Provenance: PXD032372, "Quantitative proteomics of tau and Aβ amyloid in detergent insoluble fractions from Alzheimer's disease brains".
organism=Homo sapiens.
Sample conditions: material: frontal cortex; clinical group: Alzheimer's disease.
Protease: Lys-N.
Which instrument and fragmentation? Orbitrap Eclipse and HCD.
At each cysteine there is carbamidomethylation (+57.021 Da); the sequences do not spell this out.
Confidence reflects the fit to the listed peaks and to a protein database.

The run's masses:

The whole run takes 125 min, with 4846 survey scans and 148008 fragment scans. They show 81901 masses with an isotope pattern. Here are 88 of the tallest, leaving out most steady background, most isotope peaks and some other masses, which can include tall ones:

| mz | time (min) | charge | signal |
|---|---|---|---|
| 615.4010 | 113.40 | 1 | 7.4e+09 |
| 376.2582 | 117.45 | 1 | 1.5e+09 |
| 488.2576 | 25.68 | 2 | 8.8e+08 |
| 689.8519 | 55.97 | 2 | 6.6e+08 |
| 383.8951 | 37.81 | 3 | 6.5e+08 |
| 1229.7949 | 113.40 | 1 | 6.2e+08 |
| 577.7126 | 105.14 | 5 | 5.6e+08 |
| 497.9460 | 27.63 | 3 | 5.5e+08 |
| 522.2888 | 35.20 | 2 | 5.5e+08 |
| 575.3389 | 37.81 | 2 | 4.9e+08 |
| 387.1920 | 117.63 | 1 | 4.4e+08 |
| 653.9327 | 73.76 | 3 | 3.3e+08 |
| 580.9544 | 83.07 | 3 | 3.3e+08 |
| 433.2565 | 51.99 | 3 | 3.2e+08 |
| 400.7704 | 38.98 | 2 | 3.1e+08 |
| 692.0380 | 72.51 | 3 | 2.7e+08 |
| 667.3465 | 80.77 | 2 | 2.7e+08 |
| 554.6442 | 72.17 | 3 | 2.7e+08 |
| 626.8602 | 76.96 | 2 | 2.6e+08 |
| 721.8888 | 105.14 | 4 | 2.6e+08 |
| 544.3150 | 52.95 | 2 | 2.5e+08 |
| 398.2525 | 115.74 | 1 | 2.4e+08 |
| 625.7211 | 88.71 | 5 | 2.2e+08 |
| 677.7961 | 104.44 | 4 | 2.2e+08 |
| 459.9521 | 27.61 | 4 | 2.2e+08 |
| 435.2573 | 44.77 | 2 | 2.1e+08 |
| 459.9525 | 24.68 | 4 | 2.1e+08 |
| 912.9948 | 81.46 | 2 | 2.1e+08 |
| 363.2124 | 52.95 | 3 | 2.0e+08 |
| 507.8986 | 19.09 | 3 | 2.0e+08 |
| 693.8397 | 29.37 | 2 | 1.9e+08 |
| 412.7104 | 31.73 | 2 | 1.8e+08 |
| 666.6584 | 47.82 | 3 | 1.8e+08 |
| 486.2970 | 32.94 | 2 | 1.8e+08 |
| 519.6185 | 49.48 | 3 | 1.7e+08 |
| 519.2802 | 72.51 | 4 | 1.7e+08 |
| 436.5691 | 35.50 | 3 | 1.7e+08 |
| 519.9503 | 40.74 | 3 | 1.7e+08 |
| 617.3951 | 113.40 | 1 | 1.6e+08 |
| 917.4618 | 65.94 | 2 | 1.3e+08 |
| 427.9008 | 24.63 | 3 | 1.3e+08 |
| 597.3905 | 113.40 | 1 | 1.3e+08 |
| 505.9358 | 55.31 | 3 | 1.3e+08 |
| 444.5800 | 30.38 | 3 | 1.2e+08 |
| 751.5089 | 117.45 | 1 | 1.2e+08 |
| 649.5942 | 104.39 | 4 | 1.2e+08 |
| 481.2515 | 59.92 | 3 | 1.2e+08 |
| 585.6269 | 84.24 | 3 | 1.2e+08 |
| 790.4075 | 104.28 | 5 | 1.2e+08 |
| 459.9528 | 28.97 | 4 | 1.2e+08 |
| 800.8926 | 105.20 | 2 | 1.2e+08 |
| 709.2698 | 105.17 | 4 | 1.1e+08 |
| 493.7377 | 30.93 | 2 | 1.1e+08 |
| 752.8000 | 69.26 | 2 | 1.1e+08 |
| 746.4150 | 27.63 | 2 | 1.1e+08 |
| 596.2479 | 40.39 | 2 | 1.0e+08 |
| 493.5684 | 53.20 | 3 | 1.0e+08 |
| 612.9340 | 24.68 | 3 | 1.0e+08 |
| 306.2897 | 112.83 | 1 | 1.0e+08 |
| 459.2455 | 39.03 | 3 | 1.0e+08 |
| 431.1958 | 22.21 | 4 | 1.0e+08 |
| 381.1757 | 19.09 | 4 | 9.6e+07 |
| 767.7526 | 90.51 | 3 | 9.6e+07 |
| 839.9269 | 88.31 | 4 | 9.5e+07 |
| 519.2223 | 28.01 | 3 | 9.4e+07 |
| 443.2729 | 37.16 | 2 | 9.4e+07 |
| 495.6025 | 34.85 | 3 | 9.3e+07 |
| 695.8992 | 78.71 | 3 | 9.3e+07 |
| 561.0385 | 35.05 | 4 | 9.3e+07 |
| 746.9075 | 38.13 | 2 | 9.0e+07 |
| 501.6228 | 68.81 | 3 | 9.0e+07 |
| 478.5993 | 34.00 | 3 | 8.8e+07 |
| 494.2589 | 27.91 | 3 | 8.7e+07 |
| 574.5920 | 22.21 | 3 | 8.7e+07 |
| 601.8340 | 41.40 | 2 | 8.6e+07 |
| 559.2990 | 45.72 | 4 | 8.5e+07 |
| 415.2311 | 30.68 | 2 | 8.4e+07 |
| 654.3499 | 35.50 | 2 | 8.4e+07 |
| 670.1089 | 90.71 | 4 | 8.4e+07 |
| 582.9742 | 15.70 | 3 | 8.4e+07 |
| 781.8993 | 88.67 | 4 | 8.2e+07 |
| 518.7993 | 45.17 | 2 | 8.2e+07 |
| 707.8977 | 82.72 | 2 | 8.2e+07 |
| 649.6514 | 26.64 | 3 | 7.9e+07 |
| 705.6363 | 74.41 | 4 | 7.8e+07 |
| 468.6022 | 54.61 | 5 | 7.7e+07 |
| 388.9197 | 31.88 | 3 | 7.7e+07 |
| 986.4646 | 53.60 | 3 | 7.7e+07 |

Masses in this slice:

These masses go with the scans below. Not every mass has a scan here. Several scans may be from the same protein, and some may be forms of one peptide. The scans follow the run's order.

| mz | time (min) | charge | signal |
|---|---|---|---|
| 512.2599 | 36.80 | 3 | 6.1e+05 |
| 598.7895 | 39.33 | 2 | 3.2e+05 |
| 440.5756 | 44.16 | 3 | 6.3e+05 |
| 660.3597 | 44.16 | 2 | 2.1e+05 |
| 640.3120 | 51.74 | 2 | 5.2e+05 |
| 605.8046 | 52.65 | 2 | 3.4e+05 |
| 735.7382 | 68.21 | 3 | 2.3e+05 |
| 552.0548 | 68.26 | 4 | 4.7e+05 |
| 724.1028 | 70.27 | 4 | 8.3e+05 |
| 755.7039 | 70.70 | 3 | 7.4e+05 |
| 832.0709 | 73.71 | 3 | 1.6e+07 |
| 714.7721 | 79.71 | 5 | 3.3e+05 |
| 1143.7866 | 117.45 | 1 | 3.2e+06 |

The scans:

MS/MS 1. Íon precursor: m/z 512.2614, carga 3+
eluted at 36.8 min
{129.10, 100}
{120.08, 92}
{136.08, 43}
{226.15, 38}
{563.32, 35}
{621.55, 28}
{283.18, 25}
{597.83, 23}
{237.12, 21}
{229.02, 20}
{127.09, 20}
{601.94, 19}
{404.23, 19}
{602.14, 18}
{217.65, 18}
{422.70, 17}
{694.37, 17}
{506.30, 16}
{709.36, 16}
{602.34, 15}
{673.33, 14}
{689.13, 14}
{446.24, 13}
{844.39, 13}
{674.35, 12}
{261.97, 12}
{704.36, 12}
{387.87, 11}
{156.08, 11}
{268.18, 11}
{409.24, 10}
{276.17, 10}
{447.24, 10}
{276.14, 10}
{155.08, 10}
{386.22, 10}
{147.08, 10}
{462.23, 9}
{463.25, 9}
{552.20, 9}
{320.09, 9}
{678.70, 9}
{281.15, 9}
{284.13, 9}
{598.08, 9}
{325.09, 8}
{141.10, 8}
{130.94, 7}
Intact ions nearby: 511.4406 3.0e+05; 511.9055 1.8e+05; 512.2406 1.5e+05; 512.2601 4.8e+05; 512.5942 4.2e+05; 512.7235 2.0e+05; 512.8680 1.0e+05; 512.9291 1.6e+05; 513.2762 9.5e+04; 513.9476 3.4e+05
ID: KFQGPDNGQGPKYV
Posterior probability: 99%
Also possible: n/a
Source protein: Thioredoxin-like protein 1 (TXNL1, O43396)
Fragment ions: 120.08 F immonium, 136.08 Y immonium, 276.17 b2, 281.15 y2, 283.18 internal GPK, 386.22 b3-H2O, 404.23 b3, 409.24 y3, 422.70 b8++, 446.24 internal GPKY, 506.30 y4, 563.32 y5, 673.33 b6, 674.35 y6-NH3, 709.36 b13++, 844.39 b8

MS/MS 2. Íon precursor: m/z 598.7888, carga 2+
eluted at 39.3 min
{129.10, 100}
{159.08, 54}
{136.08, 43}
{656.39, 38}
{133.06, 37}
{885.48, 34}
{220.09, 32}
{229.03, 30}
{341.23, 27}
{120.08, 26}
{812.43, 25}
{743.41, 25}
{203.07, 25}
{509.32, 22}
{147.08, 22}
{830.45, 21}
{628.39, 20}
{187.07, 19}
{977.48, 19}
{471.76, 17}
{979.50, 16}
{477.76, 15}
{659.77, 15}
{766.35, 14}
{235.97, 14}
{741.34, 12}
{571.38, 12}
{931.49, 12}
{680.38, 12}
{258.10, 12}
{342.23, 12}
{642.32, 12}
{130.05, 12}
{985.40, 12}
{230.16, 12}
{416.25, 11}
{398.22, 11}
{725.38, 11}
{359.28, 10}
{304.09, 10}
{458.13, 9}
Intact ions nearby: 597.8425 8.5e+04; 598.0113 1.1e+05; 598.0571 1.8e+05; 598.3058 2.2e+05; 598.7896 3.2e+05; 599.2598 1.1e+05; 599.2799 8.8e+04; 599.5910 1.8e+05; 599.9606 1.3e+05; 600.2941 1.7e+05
ID: RIAPAFSSM(ox)SN
Posterior probability: 99%
Also possible: n/a
Source protein: Thioredoxin-like protein 1 (TXNL1, O43396)
Fragment ions: 120.08 F immonium, 133.06 y1, 203.07 y2-NH3, 220.09 y2, 341.23 b3, 509.32 b5, 628.39 a6, 656.39 b6, 812.43 b8-H2O, 830.45 b8, 977.48 b9

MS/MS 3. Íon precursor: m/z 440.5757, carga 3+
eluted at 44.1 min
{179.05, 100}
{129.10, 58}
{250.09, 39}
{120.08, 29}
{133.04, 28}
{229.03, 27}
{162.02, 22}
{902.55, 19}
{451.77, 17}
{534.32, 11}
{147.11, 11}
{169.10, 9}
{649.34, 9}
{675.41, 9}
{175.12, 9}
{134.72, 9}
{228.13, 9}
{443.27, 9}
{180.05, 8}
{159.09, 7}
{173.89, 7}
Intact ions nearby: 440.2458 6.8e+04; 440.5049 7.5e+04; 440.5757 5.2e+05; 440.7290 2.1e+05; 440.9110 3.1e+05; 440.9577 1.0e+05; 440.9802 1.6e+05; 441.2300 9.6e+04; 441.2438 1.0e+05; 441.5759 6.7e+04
ID: KKATVFLNPAAC
Posterior probability: 90%
Also possible: n/a
Source protein: Acylglycerol kinase, mitochondrial (AGK, Q53H12)
Fragment ions: 120.08 F immonium, 129.10 b2++, 133.04 C(cam) immonium, 169.10 internal PA, 179.05 y1, 228.13 internal LN, 250.09 y2, 443.27 b8-NH3++, 451.77 b8++, 675.41 b6, 902.55 b8

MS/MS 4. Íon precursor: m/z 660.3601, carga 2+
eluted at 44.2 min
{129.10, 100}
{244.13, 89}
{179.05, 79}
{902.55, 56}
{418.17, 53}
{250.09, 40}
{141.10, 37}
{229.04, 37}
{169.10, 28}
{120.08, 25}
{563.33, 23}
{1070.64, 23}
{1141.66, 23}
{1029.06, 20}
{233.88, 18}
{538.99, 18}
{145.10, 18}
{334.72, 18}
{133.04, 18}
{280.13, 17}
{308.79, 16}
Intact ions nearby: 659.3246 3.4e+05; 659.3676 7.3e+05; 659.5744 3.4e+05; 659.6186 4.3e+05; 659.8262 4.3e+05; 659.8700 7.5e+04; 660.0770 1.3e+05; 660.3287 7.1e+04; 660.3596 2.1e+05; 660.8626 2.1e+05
The same neutral mass as scan 3, in a different charge state and at about the same time. The peaks in common include that scan's b8, y1 and y2.
ID: KKATVFLNPAAC
Posterior probability: 90%
Also possible: n/a
Source protein: Acylglycerol kinase, mitochondrial (AGK, Q53H12)
Fragment ions: 120.08 F immonium, 133.04 C(cam) immonium, 179.05 y1, 250.09 y2, 418.17 y4, 902.55 b8, 1070.64 b10, 1141.66 b11

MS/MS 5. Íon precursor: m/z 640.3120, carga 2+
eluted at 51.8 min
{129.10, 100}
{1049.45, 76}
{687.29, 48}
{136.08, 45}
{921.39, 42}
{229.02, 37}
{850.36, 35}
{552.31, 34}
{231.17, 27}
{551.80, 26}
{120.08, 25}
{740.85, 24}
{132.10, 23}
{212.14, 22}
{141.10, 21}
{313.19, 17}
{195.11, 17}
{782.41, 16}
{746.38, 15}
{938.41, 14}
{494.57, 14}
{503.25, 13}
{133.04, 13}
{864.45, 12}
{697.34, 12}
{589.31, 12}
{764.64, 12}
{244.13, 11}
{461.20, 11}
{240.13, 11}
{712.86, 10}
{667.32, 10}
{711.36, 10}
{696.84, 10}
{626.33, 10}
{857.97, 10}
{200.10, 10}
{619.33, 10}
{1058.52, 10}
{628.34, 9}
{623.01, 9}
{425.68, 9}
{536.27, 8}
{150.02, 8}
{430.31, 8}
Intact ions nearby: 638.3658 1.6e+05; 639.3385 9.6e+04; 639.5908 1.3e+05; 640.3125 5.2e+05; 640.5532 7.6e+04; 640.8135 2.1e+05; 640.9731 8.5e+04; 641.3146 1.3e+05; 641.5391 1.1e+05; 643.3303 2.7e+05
ID: KEDGQEYAQVI
Posterior probability: 99%
Also possible: n/a
Source protein: Eukaryotic translation initiation factor 1A, Y-chromosomal (EIF1AY, O14602) (or a close relative)
Fragment ions: 132.10 y1, 136.08 Y immonium, 231.17 y2, 240.13 b2-H2O, 425.68 b7++, 461.20 b8++, 687.29 b6, 850.36 b7, 921.39 b8, 1049.45 b9

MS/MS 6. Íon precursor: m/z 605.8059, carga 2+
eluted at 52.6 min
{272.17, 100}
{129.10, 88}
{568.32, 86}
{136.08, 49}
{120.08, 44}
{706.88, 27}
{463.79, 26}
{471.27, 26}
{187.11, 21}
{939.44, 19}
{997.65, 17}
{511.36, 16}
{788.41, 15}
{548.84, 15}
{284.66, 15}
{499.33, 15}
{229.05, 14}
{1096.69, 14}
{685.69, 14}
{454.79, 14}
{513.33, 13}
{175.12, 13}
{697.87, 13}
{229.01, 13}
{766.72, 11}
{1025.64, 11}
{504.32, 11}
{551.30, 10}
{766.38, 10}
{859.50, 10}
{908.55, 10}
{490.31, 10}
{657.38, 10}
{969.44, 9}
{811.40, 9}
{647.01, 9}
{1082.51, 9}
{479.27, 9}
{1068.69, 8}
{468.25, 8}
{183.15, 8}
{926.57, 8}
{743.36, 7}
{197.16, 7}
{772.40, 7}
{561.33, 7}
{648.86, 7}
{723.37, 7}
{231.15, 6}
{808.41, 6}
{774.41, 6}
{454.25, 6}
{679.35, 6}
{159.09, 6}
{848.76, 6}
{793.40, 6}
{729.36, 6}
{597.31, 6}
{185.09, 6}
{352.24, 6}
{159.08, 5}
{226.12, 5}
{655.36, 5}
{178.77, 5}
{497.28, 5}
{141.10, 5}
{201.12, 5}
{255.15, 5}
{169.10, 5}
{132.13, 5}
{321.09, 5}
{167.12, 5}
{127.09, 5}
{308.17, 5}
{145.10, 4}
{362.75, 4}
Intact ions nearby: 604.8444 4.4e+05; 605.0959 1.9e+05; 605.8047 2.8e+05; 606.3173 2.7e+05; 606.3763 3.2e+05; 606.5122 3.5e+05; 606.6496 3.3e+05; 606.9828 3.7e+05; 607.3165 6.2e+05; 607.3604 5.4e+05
ID: KLQFFCDPR
Posterior probability: 80%
Also possible: n/a
Source protein: Acylglycerol kinase, mitochondrial (AGK, Q53H12), if the peptide is right
Fragment ions: 120.08 F immonium, 175.12 y1, 255.15 y2-NH3, 272.17 y2, 352.24 b3-H2O, 939.44 b7, 969.44 y7, 1082.51 y8

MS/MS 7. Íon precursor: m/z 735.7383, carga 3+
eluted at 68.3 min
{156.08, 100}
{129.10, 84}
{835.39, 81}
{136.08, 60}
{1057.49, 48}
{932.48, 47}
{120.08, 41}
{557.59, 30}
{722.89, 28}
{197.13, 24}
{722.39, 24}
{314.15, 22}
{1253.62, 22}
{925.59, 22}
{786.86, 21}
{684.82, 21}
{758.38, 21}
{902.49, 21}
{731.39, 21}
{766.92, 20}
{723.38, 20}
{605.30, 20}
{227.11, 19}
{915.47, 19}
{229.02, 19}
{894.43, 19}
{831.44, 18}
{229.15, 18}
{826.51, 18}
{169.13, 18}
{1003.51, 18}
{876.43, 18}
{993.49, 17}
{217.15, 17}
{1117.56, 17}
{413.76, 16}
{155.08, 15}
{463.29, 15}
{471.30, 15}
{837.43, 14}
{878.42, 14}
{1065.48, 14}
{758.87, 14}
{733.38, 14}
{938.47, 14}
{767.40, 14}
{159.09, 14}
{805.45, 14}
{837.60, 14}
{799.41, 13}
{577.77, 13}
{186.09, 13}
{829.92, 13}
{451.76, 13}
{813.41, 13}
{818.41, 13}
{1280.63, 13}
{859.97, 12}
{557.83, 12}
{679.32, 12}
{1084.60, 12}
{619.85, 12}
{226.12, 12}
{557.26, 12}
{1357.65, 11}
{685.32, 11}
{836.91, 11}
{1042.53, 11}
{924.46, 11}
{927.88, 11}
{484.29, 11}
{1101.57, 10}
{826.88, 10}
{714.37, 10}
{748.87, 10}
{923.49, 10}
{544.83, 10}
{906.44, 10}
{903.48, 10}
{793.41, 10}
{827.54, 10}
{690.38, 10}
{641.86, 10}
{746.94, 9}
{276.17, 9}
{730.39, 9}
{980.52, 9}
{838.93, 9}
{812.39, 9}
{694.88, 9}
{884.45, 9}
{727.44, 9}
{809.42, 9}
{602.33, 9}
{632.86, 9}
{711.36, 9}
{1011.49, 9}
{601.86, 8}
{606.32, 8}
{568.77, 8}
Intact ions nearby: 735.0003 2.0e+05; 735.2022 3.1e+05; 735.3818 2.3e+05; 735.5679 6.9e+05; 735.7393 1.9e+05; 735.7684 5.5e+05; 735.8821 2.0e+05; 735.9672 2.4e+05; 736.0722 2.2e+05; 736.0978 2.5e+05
ID: KTRIIDVVYNASNNELVRT
Posterior probability: 90%
Also possible: n/a
Source protein: Small ribosomal subunit protein eS8 (RPS8, P62241)
Fragment ions: 136.08 Y immonium, 276.17 y2, 413.76 b7++, 463.29 b8++, 471.30 y4-NH3, 544.83 b9++, 601.86 b10++, 714.37 y6-NH3, 727.44 b6, 731.39 y6, 826.51 b7, 915.47 y8-NH3, 925.59 b8, 932.48 y8, 1003.51 y9, 1117.56 y10, 1280.63 y11

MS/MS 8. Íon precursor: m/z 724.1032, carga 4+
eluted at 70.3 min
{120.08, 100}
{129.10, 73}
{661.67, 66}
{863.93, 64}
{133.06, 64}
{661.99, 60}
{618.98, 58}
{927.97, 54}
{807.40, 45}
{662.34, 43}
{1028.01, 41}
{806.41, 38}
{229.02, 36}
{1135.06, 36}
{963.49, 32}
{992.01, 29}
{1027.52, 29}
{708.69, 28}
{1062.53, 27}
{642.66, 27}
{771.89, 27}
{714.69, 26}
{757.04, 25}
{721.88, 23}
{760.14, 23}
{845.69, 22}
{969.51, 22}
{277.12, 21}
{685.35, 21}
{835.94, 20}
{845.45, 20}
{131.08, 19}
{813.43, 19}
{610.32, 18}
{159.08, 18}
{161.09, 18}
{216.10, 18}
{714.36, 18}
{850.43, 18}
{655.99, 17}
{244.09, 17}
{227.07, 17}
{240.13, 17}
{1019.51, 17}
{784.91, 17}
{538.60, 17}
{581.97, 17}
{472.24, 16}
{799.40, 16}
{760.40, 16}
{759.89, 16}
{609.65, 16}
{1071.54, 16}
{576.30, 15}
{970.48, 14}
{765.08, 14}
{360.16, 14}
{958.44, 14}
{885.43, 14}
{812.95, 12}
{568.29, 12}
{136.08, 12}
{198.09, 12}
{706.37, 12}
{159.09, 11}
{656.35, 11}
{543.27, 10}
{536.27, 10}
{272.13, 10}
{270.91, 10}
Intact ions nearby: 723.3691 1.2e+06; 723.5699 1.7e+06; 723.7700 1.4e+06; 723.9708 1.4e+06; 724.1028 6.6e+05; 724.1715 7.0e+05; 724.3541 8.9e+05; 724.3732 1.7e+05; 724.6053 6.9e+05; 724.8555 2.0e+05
ID: RDQKLSELDDRADALQAGASQFETSAA
Posterior probability: 90%
Also possible: n/a
Source protein: Vesicle-associated membrane protein 2 (VAMP2, P63027) (or a close relative)
Fragment ions: 120.08 F immonium, 131.08 internal AS-CO, 159.08 internal AS, 161.09 y2, 198.09 internal SQ-H2O, 216.10 internal SQ, 244.09 internal DQ, 272.13 b2, 277.12 internal FE, 538.60 b14+++, 576.30 b15+++, 618.98 b16+++, 642.66 b17+++, 661.67 b18+++, 685.35 b19+++, 714.36 b12++, 757.04 b21+++, 771.89 b13++, 807.40 b14++, 863.93 b15++, 927.97 b16++, 963.49 b17++, 992.01 b18++, 1027.52 b19++, 1028.01 b19++ isotope, 1062.53 b20-NH3++, 1135.06 b21++

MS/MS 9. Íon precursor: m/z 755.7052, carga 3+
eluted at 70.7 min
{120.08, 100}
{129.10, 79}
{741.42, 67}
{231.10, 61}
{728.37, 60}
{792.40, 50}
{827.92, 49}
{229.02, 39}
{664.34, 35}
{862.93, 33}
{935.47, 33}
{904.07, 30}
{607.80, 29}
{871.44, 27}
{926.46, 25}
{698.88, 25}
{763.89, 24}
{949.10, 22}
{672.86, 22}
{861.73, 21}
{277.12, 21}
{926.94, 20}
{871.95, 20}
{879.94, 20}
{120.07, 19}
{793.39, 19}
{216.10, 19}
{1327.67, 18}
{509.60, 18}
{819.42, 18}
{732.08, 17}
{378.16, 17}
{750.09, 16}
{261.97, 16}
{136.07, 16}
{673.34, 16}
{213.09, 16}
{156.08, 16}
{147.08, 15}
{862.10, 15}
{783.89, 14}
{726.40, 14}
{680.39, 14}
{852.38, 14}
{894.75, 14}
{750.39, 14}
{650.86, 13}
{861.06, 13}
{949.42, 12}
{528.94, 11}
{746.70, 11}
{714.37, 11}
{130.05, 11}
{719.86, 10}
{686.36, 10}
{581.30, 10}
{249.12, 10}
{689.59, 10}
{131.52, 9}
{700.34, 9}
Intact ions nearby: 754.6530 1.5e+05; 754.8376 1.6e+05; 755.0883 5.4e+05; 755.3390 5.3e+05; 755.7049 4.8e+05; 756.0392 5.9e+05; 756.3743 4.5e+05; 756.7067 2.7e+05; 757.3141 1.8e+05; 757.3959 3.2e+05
ID: KLSELDDRADALQAGASQFET
Posterior probability: 99%
Also possible: n/a
Source protein: Vesicle-associated membrane protein 2 (VAMP2, P63027) (or a close relative)
Fragment ions: 120.07 y1, 120.08 F immonium, 216.10 internal SQ, 231.10 y2-H2O, 277.12 internal FE, 378.16 y3-H2O, 607.80 b11++, 664.34 b12++, 686.36 b6, 719.86 b13-NH3++, 728.37 b13++, 763.89 b14++, 783.89 b15-NH3++, 792.40 b15++, 819.42 b16-NH3++, 827.92 b16++, 862.93 b17-NH3++, 871.44 b17++, 926.46 b18-H2O++, 926.94 b18-NH3++, 935.47 b18++, 1327.67 b12

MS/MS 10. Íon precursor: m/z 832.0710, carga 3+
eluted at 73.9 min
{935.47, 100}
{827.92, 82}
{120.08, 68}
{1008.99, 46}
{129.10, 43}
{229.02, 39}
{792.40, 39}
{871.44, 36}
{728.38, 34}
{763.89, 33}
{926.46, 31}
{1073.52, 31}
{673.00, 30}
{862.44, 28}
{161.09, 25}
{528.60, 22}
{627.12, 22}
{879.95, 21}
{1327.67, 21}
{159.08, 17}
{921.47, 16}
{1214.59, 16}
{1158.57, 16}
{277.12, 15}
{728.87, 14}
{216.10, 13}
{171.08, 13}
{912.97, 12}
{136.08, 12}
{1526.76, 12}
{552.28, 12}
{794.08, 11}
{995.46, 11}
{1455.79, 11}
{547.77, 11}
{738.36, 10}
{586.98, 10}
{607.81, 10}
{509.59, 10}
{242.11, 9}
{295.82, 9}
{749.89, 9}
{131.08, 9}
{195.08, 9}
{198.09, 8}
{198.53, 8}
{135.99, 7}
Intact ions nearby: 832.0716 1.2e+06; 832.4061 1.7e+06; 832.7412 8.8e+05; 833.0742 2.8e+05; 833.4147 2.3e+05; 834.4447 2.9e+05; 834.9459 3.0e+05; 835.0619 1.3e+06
Compared with scan 9, this peptide measures about 229.10 Da heavier. The peaks in common include scan 9's b11++, b12, b13++, b14++, b15++, b16++, b17++ and b18++.
ID: KLSELDDRADALQAGASQFETSAA
Posterior probability: 90%
Also possible: n/a
Source protein: Vesicle-associated membrane protein 2 (VAMP2, P63027) (or a close relative)
Fragment ions: 120.08 F immonium, 131.08 internal AS-CO, 159.08 internal AS, 161.09 y2, 198.09 internal SQ-H2O, 216.10 internal SQ, 277.12 internal FE, 607.81 b11++, 728.38 b13++, 763.89 b14++, 792.40 b15++, 827.92 b16++, 862.44 b17-H2O++, 871.44 b17++, 926.46 b18-H2O++, 935.47 b18++, 1008.99 b19++, 1073.52 b20++, 1158.57 b22-H2O++, 1214.59 b11, 1327.67 b12, 1526.76 b14

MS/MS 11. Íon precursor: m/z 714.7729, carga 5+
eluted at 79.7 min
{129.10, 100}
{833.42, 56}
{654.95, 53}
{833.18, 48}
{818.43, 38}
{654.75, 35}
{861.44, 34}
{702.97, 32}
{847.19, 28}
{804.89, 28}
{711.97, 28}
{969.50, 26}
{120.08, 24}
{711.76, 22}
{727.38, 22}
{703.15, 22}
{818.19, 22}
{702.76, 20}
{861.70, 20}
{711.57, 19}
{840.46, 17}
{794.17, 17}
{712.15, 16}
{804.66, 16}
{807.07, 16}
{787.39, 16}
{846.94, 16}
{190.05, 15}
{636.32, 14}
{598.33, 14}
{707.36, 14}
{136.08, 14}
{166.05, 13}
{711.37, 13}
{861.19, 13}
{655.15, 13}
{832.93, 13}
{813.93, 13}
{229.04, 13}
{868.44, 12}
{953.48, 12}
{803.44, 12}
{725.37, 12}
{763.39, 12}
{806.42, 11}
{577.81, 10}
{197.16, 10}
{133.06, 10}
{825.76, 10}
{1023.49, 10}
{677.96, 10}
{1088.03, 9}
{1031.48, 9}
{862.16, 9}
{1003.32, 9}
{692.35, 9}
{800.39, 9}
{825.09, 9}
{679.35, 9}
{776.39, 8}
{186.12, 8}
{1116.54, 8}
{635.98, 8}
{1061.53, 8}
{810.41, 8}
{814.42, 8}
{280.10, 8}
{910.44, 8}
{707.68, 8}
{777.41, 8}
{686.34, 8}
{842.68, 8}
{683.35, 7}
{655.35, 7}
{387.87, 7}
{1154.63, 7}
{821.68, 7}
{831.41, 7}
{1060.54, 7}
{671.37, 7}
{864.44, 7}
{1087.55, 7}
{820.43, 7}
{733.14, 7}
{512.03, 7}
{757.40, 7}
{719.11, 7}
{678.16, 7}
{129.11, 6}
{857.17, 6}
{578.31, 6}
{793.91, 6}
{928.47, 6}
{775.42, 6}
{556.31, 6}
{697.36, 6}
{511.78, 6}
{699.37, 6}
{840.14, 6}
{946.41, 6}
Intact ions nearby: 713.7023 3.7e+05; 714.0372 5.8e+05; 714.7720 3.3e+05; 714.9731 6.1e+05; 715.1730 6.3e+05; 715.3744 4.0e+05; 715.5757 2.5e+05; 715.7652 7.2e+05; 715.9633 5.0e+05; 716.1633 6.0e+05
ID: KLLACIASRPGQCGRADGYVLEGKELEFYLR
Posterior probability: 90%
Also possible: n/a
Source protein: Small ribosomal subunit protein eS8 (RPS8, P62241)
Fragment ions: 120.08 F immonium, 129.11 R immonium, 136.08 Y immonium, 577.81 y9++, 598.33 y4, 692.35 b19+++, 711.37 precursor-NH3^5, 725.37 b20+++, 727.38 y5, 825.09 b23+++, 840.46 y6, 861.44 b16-H2O++, 969.50 y7, 1087.55 b20++, 1154.63 y9

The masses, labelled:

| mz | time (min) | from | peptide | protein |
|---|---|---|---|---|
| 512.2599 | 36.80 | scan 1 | KFQGPDNGQGPKYV | TXNL1 |
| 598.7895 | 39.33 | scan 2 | RIAPAFSSM(ox)SN | TXNL1 |
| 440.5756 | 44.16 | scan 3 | KKATVFLNPAAC | AGK |
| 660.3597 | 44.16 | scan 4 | KKATVFLNPAAC | AGK |
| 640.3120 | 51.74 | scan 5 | KEDGQEYAQVI | EIF1AY (or a close relative) |
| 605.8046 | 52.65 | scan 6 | KLQFFCDPR (uncertain) | AGK, if the peptide is right |
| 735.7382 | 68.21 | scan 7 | KTRIIDVVYNASNNELVRT | RPS8 |
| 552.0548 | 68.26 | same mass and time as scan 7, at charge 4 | KTRIIDVVYNASNNELVRT | RPS8 |
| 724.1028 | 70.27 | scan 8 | RDQKLSELDDRADALQAGASQFETSAA | VAMP2 (or a close relative) |
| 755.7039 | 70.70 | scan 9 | KLSELDDRADALQAGASQFET | VAMP2 (or a close relative) |
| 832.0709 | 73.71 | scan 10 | KLSELDDRADALQAGASQFETSAA | VAMP2 (or a close relative) |
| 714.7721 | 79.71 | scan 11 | KLLACIASRPGQCGRADGYVLEGKELEFYLR | RPS8 |
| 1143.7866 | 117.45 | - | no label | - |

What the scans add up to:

- Scans 1 and 2: 2 peptides of Thioredoxin-like protein 1 (TXNL1, O43396). These scans cover residues 39-49 and 181-194 of its 289 residues.
- Scans 7 and 11: 2 peptides of Small ribosomal subunit protein eS8 (RPS8, P62241). These scans cover residues 75-93 and 170-200 of its 208 residues.
- Scans 8, 9 and 10: 3 peptides of Vesicle-associated membrane protein 2 (VAMP2, P63027). These scans cover residues 56-82 of its 116 residues. Each could also come from a close relative.